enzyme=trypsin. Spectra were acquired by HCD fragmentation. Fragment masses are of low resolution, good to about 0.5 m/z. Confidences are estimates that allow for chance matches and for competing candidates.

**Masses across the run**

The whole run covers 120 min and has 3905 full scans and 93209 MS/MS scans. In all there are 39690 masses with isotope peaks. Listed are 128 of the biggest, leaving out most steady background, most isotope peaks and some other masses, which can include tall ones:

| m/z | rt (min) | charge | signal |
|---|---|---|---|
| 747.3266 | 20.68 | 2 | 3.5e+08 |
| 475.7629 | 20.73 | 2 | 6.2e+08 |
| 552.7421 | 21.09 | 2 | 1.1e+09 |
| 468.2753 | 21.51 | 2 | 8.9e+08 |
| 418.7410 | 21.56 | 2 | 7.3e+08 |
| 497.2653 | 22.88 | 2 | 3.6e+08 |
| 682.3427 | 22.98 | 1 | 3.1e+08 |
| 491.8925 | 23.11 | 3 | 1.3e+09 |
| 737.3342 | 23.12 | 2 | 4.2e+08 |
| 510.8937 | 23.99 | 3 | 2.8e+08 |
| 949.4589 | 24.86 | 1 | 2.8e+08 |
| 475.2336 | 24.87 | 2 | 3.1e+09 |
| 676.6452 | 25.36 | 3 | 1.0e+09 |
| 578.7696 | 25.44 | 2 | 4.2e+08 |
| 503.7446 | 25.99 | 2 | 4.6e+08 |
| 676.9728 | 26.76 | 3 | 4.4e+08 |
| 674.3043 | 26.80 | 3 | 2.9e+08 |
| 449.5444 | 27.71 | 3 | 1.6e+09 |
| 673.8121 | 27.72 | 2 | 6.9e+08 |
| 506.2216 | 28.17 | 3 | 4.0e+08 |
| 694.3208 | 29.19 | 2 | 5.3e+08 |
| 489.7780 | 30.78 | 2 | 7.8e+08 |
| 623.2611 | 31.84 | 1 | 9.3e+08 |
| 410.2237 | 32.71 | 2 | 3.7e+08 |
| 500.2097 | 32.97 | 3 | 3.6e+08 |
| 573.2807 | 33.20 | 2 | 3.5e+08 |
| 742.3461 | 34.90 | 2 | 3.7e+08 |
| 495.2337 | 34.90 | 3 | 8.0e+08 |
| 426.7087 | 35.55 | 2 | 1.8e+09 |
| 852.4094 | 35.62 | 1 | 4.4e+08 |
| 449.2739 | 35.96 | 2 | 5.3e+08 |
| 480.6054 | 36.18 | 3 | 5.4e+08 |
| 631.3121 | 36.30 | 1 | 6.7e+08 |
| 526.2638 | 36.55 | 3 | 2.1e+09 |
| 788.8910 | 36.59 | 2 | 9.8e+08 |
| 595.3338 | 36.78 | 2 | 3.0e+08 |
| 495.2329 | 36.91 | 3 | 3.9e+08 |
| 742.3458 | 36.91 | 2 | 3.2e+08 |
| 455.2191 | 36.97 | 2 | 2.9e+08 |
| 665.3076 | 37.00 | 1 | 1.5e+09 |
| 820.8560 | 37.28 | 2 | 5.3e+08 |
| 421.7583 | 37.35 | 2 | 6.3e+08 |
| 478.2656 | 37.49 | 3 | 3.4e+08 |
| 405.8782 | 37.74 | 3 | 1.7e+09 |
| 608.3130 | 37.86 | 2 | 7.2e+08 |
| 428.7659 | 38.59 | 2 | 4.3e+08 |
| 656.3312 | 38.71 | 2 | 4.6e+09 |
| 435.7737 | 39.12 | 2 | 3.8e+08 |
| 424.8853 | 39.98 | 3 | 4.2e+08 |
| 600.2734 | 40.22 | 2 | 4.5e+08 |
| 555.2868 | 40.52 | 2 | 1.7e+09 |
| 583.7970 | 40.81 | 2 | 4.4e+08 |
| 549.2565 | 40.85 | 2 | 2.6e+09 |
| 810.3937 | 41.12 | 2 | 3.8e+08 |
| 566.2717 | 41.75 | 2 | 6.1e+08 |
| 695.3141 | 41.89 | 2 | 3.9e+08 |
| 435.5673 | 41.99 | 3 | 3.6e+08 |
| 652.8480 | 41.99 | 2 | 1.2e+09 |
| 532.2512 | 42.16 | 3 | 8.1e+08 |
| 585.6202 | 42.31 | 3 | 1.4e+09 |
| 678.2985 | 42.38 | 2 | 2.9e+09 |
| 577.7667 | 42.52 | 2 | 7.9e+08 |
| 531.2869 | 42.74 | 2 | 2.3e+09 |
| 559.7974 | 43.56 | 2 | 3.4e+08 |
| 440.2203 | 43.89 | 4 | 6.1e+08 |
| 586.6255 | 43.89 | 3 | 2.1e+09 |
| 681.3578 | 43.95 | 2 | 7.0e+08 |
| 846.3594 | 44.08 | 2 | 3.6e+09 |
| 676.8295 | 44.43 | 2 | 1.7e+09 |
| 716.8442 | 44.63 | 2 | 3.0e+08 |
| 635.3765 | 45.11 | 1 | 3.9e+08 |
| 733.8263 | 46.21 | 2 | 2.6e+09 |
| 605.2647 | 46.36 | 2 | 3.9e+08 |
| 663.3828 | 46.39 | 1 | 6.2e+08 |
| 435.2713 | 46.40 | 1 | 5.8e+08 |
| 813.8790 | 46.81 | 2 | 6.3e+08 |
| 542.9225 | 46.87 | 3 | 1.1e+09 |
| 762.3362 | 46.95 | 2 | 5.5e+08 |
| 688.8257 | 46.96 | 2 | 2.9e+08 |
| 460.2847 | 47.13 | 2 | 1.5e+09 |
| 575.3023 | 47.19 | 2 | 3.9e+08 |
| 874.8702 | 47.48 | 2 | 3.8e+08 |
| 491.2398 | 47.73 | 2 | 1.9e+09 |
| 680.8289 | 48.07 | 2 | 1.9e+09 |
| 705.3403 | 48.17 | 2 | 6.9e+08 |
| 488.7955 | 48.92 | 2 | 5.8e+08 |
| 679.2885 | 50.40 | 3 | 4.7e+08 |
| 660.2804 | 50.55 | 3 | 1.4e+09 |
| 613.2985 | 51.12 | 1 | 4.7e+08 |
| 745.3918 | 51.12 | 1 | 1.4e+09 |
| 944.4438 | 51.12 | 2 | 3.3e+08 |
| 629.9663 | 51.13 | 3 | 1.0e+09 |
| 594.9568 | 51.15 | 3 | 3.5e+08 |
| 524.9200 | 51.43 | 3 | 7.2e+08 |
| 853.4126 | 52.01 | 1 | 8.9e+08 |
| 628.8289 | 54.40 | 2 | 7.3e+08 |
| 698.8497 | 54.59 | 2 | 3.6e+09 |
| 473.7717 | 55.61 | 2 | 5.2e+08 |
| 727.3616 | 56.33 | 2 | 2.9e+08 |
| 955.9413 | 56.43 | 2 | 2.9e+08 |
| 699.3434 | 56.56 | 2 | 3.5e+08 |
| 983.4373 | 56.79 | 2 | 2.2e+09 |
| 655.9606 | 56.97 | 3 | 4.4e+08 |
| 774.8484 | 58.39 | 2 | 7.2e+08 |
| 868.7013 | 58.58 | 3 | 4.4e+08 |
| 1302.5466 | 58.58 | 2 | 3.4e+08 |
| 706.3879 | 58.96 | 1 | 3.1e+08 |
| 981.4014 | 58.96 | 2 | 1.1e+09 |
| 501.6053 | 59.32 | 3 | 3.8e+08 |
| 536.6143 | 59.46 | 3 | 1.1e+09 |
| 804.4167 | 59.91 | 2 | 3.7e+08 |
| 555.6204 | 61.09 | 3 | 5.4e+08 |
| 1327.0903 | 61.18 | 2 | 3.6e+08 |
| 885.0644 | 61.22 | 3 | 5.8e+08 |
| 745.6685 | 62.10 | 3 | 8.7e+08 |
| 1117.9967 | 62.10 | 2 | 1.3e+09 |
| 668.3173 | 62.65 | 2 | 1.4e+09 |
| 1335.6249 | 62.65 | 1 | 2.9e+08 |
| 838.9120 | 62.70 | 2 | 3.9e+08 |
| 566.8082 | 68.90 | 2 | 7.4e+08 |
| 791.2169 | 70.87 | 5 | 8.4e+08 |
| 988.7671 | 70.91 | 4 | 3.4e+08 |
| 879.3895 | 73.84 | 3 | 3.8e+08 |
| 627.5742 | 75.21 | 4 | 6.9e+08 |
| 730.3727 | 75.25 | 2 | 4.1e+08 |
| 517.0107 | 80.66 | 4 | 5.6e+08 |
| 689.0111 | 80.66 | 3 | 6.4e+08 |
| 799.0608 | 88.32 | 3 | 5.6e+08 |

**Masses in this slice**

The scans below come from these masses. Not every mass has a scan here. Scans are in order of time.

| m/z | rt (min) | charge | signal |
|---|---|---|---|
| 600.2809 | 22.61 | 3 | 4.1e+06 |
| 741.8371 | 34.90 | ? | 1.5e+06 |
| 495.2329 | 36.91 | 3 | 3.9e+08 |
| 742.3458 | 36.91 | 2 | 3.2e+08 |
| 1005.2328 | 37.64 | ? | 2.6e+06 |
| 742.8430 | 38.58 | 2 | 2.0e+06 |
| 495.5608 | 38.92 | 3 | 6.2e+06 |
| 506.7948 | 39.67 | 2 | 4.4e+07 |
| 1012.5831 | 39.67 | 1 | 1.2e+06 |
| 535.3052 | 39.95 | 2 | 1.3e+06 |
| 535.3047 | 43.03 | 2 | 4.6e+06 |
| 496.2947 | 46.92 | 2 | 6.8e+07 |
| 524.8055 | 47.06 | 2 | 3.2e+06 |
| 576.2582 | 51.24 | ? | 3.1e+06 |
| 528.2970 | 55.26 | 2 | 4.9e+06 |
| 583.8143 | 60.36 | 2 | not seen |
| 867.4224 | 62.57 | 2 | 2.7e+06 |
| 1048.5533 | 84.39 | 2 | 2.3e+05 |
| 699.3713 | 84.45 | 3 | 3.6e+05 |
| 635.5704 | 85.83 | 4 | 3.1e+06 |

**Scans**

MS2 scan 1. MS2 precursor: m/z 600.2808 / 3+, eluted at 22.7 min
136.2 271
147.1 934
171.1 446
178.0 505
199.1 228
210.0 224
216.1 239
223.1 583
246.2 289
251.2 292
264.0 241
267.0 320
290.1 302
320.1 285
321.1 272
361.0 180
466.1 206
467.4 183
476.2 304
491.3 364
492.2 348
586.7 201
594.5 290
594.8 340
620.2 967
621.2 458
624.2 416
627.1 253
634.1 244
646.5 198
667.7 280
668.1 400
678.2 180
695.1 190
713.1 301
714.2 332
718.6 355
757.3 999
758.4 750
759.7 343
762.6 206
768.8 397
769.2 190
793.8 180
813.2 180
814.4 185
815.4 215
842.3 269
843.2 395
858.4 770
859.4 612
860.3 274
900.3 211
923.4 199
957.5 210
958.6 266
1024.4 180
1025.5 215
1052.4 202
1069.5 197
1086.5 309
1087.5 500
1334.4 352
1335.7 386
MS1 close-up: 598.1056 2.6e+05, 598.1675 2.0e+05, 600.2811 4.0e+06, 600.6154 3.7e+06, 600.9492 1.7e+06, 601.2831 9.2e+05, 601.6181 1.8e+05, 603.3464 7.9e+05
What each peak is:
147.1	y1
491.3	y5
620.2	y6
757.3	y7
858.4	y8
957.5	y9
320.1	y9^3+
1086.5	y10
624.2	y11^2+
667.7	y12^2+
216.1	b2
466.1	b4
713.1	b6
842.3	b7
1069.5	y10-17
199.1	b2-17
1024.4	b9-18
246.2	y2 or y5^2+
594.5	prec-18^3+
136.2	imm. Y
621.2	y6 13C
Putative IDs:
1) KSSYSC[Carbamidomethyl]EVTHEGSTVK: 99%

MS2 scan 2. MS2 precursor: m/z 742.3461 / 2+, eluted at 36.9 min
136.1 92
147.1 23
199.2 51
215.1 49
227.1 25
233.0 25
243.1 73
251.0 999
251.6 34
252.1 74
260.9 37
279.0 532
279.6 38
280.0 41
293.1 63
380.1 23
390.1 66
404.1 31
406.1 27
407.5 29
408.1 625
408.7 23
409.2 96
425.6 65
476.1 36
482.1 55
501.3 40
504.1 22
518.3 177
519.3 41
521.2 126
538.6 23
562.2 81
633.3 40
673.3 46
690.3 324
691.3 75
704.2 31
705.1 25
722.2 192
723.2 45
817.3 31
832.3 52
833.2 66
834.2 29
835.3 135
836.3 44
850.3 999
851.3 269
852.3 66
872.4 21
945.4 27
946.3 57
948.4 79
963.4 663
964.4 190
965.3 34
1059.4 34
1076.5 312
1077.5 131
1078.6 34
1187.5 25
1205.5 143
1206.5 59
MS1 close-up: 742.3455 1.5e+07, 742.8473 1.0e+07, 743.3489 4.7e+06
What each peak is:
147.1	y1
404.1	y3
518.3	y4
633.3	y5
690.3	y6
850.3	y7
425.6	y7^2+
963.4	y8
1076.5	y9
1205.5	y10
279.0	b2
408.1	b3
521.2	b4
851.3	b7
501.3	y4-17
673.3	y6-17
832.3	y7-18
945.4	y8-18
946.3	y8-17
1059.4	y9-17
1187.5	y10-18
390.1	b3-18
948.4	b8-18
251.0	a2
380.1	a3
136.1	imm. Y
519.3	y4 13C
691.3	y6 13C
852.3	b7 13C
964.4	y8 13C
1077.5	y9 13C
1206.5	y10 13C
Putative IDs:
1) DYELLC[Carbamidomethyl]GDNTRK: 99%

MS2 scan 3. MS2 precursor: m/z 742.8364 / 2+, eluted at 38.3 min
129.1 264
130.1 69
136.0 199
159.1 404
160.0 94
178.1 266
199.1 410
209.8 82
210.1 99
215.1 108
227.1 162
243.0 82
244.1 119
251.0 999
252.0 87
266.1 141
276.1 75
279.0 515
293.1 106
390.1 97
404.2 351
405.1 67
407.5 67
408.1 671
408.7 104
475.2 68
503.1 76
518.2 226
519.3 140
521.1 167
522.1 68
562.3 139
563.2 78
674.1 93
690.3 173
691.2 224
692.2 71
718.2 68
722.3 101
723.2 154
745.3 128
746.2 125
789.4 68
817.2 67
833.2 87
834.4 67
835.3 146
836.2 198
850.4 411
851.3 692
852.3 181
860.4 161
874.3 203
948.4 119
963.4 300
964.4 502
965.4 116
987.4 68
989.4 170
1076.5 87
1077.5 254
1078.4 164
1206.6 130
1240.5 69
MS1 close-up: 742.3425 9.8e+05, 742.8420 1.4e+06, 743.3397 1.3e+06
Compared with scan 2, the neutral mass is about 0.98 Da heavier. Recurring here: that scan's b2, b3, b4 and y3.
What each peak is:
404.2	y3
519.3	y4
691.2	y6
851.3	y7
964.4	y8
1077.5	y9
1206.6	y10
279.0	b2
408.1	b3
521.1	b4
129.1	y1-18
390.1	b3-18
503.1	b4-18
251.0	a2
833.2	b7-18 or y7-18
136.0	imm. Y
405.1	y3 13C
522.1	b4 13C
692.2	y6 13C
852.3	y7 13C
965.4	y8 13C
1078.4	y9 13C
Putative IDs:
1) DYELLC[Carbamidomethyl]GDN[Deamidated]TRK: 98%

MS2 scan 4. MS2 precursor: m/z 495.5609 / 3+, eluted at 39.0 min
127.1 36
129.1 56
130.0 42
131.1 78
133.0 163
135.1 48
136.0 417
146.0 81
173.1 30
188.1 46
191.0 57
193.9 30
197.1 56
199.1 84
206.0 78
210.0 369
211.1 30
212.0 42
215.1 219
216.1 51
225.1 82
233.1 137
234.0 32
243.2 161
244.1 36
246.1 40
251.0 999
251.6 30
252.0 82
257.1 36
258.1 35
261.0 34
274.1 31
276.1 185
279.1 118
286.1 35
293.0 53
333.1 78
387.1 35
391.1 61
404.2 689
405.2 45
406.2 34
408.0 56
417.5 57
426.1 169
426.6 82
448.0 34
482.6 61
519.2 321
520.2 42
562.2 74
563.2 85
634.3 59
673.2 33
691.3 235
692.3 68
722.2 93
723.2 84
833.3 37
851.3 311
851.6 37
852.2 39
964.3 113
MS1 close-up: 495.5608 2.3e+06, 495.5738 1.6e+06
The same neutral mass as scan 3, at another charge. The peaks in common include scan 3's b2, b3, y3, y4, y6 and y8.
What each peak is:
404.2	y3
519.2	y4
691.3	y6
964.3	y8
482.6	y8^2+
279.1	b2
408.0	b3
286.1	y2-17
673.2	y6-18
251.0	a2
426.1	b7^2+ or y7^2+
851.3	y7 or b7
136.0	imm. Y
405.2	y3 13C
520.2	y4 13C
692.3	y6 13C
Putative IDs:
1) DYELLC[Carbamidomethyl]GDN[Deamidated]TRK: 98%

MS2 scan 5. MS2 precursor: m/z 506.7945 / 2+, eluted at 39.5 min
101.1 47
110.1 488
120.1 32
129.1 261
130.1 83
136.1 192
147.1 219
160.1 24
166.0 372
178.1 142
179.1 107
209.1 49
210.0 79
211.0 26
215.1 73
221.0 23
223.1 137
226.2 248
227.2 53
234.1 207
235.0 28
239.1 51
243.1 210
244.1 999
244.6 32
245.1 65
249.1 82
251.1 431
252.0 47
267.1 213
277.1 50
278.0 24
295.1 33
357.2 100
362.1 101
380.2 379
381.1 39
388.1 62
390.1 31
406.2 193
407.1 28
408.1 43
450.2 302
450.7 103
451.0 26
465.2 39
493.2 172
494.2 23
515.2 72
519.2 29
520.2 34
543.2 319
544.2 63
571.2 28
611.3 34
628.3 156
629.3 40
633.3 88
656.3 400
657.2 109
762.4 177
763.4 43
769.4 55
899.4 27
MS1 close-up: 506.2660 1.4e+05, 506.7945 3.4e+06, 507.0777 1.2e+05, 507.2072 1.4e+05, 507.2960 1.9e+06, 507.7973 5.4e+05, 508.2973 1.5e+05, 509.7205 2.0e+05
What each peak is:
147.1	y1
244.1	y2
357.2	y3
520.2	y4
633.3	y5
762.4	y6
899.4	y7
450.2	y7^2+
251.1	b2
380.2	b3
493.2	b4
656.3	b5
769.4	b6
129.1	y1-18
226.2	y2-18
234.1	b2-17
362.1	b3-18
223.1	a2
628.3	a5
110.1	imm. H
136.1	imm. Y
381.1	b3 13C
494.2	b4 13C
657.2	b5 13C
763.4	y6 13C
Putative IDs:
1) IHELYLPK: 99%

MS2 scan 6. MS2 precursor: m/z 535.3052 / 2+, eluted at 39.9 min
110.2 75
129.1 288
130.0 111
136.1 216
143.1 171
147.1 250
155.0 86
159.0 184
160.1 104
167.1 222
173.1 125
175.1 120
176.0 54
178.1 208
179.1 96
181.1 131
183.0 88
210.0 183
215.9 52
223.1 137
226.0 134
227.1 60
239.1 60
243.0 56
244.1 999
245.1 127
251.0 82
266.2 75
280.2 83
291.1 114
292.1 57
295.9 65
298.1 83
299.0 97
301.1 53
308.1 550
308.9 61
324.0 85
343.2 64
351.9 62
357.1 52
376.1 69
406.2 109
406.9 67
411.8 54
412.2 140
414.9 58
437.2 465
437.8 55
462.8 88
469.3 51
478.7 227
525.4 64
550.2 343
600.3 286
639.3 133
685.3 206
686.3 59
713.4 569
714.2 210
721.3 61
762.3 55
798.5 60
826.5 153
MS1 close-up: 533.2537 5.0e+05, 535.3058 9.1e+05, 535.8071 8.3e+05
Compared with scan 5, this peptide measures about 57.02 Da heavier. The peaks in common include scan 5's y1, y2 and y6. Shifted by that mass: scan 5's b2 to 308.1, b3 to 437.2, b4 to 550.2, b5 to 713.4, b6 to 826.5.
What each peak is:
147.1	y1
244.1	y2
762.3	y6
308.1	b2
437.2	b3
550.2	b4
713.4	b5
826.5	b6
129.1	y1-18
226.0	y2-18
280.2	a2
685.3	a5
798.5	a6
136.1	imm. Y
714.2	b5 13C
Putative IDs:
1) IH[Carbamidomethyl]ELYLPK: 70%

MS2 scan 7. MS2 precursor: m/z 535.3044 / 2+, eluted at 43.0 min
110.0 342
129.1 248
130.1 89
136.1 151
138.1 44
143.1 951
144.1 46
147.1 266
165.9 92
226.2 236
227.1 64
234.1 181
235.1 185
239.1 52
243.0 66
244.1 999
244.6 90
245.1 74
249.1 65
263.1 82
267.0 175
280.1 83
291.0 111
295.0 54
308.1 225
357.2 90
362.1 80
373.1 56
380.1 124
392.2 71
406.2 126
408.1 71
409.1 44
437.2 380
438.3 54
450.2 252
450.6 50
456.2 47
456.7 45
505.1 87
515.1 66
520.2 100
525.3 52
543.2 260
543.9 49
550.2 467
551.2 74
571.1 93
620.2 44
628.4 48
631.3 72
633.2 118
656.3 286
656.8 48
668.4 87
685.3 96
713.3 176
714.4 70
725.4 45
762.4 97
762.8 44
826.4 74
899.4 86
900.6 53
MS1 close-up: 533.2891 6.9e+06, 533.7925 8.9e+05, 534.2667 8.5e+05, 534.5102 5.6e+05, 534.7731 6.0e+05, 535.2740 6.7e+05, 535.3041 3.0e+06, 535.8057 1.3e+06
Compared with scan 5, the neutral mass is about 57.02 Da heavier. Shared peaks include scan 5's y1, y2, y3, y4, y5, y6, y7 and y7^2+. Shifted by that mass: scan 5's b2 to 308.1, b3 to 437.2, b4 to 550.2, b5 to 713.3, b6 to 826.4.
What each peak is:
147.1	y1
244.1	y2
357.2	y3
520.2	y4
633.2	y5
762.4	y6
899.4	y7
450.2	y7^2+
308.1	b2
437.2	b3
550.2	b4
713.3	b5
826.4	b6
129.1	y1-18
226.2	y2-18
143.1	a1
280.1	a2
685.3	a5
110.0	imm. H
136.1	imm. Y
438.3	b3 13C
551.2	b4 13C
714.4	b5 13C
Putative IDs:
1) [Carbamidomethyl]-IHELYLPK: 90%

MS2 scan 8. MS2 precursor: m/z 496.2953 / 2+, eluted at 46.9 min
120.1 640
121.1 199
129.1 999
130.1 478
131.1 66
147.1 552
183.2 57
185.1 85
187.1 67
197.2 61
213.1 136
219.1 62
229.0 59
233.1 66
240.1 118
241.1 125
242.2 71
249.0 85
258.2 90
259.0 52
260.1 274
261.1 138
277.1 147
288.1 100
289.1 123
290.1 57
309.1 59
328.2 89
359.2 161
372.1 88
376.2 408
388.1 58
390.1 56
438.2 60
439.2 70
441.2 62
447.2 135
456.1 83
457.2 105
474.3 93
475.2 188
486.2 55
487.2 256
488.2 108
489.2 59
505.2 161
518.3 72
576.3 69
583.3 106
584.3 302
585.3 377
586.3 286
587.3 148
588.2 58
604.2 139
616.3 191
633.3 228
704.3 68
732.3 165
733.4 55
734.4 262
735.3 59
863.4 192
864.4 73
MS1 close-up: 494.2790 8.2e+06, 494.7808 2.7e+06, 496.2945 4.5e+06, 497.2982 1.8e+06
What each peak is:
147.1	y1
260.1	y2
359.2	y3
474.3	y4
587.3	y5
734.4	y6
863.4	y7
258.2	b2
518.3	b4
633.3	b5
732.3	b6
129.1	y1-18
240.1	b2-18
241.1	b2-17
388.1	b3-17
616.3	b5-17
704.3	a6
487.2	prec-18^2+
120.1	imm. F
588.2	y5 13C
733.4	b6 13C
735.3	y6 13C
864.4	y7 13C
Putative IDs:
1) KEFLDVIK: 99%

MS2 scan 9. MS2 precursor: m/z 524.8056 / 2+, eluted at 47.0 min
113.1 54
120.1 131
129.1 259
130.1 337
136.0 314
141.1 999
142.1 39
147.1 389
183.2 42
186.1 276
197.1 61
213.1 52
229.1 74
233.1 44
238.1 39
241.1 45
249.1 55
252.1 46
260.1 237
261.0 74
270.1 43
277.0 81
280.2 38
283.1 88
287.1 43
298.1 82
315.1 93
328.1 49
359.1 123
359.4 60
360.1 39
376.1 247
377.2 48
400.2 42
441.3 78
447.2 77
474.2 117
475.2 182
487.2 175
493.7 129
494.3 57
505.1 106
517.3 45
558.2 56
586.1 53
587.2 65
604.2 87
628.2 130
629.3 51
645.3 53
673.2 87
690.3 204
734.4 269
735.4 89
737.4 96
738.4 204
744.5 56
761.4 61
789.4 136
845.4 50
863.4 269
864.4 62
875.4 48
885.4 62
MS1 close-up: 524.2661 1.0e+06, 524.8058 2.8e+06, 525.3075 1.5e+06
Against scan 8, this peptide measures about 57.02 Da heavier. Recurring here: that scan's y1, y2, y3, y4, y5, y6 and y7. Shifted by that mass: that scan's b2 to 315.1, b5 to 690.3, b6 to 789.4.
What each peak is:
147.1	y1
260.1	y2
359.1	y3
474.2	y4
587.2	y5
734.4	y6
863.4	y7
186.1	b1
315.1	b2
690.3	b5
789.4	b6
129.1	y1-18
130.1	y1-17
845.4	y7-18
298.1	b2-17
558.2	b4-17
673.2	b5-17
885.4	b7-17
287.1	a2
761.4	a6
120.1	imm. F
735.4	y6 13C
864.4	y7 13C
Putative IDs:
1) [Carbamidomethyl]-KEFLDVIK: 80%
2) K[Carbamidomethyl]EFLDVIK: 10%

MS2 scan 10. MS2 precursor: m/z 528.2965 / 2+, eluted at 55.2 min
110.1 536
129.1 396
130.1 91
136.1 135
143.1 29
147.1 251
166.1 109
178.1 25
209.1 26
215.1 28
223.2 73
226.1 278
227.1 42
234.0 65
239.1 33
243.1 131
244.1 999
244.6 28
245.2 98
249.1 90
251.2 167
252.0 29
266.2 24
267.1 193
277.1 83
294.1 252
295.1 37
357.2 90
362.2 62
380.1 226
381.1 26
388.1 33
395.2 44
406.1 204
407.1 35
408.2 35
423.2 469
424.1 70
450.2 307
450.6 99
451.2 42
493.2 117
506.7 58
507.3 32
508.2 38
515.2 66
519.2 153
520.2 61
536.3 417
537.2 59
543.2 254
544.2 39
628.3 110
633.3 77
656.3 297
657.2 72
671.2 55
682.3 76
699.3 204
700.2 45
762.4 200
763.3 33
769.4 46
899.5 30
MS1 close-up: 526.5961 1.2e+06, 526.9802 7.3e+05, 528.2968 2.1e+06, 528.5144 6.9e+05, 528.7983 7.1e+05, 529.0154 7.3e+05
Relative to scan 7, the neutral mass is about 14.02 Da lighter. The peaks in common include that scan's y1, y2, y3, y5, y6, y7 and y7^2+. Shifted by that mass: scan 7's b2 to 294.1, b3 to 423.2, b4 to 536.3, b5 to 699.3.
What each peak is:
147.1	y1
244.1	y2
357.2	y3
633.3	y5
762.4	y6
899.5	y7
450.2	y7^2+
294.1	b2
423.2	b3
536.3	b4
699.3	b5
226.1	y2-18
277.1	b2-17
406.1	b3-17
129.1	a1
266.2	a2
395.2	a3
519.2	prec-18^2+
110.1	imm. H
136.1	imm. Y
407.1	b3-17 13C
424.1	b3 13C
537.2	b4 13C
700.2	b5 13C
763.3	y6 13C
Putative IDs:
1) [Carbamyl]-IHELYLPK: 90%

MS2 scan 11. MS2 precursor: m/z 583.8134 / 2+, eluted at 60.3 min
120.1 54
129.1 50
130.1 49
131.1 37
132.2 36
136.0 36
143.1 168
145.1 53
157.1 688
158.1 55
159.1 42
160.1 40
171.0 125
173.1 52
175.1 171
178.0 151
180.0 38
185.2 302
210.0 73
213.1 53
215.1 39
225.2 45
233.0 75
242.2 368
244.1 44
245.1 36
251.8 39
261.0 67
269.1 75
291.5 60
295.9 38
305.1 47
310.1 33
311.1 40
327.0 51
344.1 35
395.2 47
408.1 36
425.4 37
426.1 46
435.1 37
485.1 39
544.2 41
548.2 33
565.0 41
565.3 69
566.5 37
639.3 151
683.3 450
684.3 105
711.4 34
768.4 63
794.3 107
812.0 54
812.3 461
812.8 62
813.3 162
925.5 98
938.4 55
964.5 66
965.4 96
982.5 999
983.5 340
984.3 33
What each peak is:
175.1	y1
485.1	y3
683.3	y5
812.3	y6
925.5	y7
982.5	y8
185.2	b2
242.2	b3
305.1	y2-17
565.3	y4-17
794.3	y6-18
157.1	a2
120.1	imm. F
136.0	imm. Y
684.3	y5 13C
983.5	y8 13C
Putative IDs:
1) ALGLETPYFR: 99%

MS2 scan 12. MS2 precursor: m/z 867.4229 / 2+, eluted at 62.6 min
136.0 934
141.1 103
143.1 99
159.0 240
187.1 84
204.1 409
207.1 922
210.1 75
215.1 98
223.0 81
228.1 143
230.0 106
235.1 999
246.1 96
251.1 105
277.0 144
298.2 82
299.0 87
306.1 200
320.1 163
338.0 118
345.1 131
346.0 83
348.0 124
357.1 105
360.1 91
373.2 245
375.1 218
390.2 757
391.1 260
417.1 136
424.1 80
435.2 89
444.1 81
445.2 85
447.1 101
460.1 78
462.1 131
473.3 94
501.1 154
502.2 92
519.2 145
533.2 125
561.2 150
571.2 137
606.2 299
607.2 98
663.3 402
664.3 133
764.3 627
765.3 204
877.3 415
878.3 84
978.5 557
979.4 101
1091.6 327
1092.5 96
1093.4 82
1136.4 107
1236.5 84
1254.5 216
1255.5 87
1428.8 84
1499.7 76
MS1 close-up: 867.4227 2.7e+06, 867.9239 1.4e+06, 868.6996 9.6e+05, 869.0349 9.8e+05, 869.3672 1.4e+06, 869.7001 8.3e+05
What each peak is: nothing assigned
Putative IDs: not identified

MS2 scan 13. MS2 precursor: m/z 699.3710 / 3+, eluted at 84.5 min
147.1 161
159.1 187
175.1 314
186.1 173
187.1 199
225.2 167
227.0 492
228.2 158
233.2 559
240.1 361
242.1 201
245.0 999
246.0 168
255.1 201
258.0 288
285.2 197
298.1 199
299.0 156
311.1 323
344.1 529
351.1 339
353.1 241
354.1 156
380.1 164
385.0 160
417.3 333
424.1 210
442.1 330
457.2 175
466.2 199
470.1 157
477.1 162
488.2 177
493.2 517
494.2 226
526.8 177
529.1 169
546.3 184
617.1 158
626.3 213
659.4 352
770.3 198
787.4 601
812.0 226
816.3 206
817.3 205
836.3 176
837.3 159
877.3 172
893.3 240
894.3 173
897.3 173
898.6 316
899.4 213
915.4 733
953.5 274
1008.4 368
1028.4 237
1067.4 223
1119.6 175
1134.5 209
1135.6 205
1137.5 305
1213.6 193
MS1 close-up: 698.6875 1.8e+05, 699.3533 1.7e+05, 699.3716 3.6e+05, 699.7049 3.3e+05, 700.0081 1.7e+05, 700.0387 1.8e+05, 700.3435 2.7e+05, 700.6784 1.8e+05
What each peak is:
175.1	y1
417.3	y3
546.3	y4
659.4	y5
787.4	y6
915.4	y7
1028.4	y8
1213.6	y10
258.0	b2
442.1	b4
770.3	b7
240.1	b2-18
311.1	b3-18
Putative IDs:
1) EQALQEALGQLQQLELER: 99%

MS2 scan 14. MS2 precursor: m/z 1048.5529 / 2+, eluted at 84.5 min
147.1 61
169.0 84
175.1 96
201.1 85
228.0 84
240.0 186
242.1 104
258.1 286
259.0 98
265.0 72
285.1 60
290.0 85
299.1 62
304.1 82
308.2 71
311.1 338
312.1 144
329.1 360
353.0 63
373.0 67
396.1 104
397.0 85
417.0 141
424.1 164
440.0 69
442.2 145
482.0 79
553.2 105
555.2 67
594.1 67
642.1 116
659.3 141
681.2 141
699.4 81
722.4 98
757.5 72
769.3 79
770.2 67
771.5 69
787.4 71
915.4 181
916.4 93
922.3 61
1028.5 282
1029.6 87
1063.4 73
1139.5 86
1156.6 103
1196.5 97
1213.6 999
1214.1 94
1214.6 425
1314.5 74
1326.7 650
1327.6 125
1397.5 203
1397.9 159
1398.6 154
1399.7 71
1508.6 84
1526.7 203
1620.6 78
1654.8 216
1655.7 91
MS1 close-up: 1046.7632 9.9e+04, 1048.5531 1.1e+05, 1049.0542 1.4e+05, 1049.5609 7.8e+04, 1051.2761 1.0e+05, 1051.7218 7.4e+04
The same neutral mass as scan 13, at another charge and at about the same time. Shared peaks include that scan's b4, y1, y3, y5, y6, y7, y8 and y10.
What each peak is:
175.1	y1
304.1	y2
417.0	y3
659.3	y5
787.4	y6
915.4	y7
1028.5	y8
1156.6	y9
1213.6	y10
1326.7	y11
1397.9	y12
1526.7	y13
1654.8	y14
258.1	b2
329.1	b3
442.2	b4
769.3	y6-18
1139.5	y9-17
1196.5	y10-17
1508.6	y13-18
240.0	b2-18
311.1	b3-18
424.1	b4-18
553.2	b5-17
681.2	b6-18
922.3	b9-18
699.4	b6 or y12^2+
916.4	y7 13C
1029.6	y8 13C
1327.6	y11 13C
1655.7	y14 13C
Putative IDs:
1) EQALQEALGQLQQLELER: 99%

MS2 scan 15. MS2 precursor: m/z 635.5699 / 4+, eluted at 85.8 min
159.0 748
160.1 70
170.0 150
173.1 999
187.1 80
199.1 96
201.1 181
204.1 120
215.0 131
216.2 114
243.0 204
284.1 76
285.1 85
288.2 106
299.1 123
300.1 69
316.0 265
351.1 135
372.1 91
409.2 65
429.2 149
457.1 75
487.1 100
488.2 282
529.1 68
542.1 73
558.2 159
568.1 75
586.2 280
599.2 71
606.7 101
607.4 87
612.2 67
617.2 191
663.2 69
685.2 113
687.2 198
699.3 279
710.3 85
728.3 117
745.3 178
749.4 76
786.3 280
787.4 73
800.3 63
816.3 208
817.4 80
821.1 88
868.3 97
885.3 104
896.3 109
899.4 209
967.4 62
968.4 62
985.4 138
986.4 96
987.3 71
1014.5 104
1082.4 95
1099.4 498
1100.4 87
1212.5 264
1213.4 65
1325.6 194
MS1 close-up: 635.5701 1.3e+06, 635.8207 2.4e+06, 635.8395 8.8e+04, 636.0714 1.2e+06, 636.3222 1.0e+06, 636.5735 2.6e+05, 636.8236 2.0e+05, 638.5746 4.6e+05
What each peak is: nothing assigned
Putative IDs: no reliable match

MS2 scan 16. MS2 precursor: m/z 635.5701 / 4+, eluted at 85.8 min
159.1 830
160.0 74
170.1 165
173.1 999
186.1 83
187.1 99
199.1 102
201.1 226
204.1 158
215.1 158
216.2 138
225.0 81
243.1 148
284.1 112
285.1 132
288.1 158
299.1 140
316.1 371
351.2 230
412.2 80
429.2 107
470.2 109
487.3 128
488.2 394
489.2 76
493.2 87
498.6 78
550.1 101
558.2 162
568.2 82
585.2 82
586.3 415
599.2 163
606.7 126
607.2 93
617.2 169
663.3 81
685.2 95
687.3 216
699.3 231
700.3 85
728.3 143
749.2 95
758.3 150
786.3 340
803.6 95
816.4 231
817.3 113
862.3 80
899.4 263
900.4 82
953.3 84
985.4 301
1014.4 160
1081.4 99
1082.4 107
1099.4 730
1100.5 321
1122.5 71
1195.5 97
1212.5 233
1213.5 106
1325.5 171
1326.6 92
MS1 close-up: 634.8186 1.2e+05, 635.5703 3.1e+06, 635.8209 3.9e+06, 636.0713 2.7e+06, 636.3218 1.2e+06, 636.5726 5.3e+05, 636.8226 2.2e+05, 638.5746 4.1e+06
What each peak is:
204.1	y2
487.3	y5
816.4	y8
498.6	b10^2+
699.3	b14^2+
862.3	b17^2+
186.1	y2-18
316.1	y3-17
412.2	y4-18
470.2	y5-17
599.2	y6-17
170.1	b2-17
159.1	a2
187.1	b2 or y2-17
606.7	y12^2+ or b12^2+
1212.5	y12 or b12
817.3	y8 13C
Putative IDs:
1) AN[Deamidated]VDISAPKVDTNAPDLSLEGPEGK via the M+1 peak: 35%
2) ANVDISAPKVDTN[Deamidated]APDLSLEGPEGK via the M+1 peak: 15%

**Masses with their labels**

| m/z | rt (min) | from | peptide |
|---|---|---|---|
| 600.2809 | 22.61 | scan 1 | KSSYSC[Carbamidomethyl]EVTHEGSTVK |
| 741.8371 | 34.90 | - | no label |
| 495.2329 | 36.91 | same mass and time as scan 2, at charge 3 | DYELLC[Carbamidomethyl]GDNTRK |
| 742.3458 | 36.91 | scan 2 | DYELLC[Carbamidomethyl]GDNTRK |
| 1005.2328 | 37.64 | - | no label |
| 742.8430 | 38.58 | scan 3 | DYELLC[Carbamidomethyl]GDN[Deamidated]TRK |
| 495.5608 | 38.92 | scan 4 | DYELLC[Carbamidomethyl]GDN[Deamidated]TRK |
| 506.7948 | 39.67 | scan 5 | IHELYLPK |
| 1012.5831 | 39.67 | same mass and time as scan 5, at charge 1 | IHELYLPK |
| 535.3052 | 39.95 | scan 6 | IH[Carbamidomethyl]ELYLPK (uncertain) |
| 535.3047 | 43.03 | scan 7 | [Carbamidomethyl]-IHELYLPK |
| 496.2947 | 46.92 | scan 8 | KEFLDVIK |
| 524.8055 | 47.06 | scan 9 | [Carbamidomethyl]-KEFLDVIK (site uncertain) |
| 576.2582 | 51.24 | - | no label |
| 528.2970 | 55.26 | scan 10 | [Carbamyl]-IHELYLPK |
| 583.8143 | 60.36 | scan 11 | ALGLETPYFR |
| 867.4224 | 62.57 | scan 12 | no label |
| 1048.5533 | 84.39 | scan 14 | EQALQEALGQLQQLELER |
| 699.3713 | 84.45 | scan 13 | EQALQEALGQLQQLELER |
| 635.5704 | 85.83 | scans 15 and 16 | AN[Deamidated]VDISAPKVDTNAPDLSLEGPEGK via the M+1 peak (only a guess) |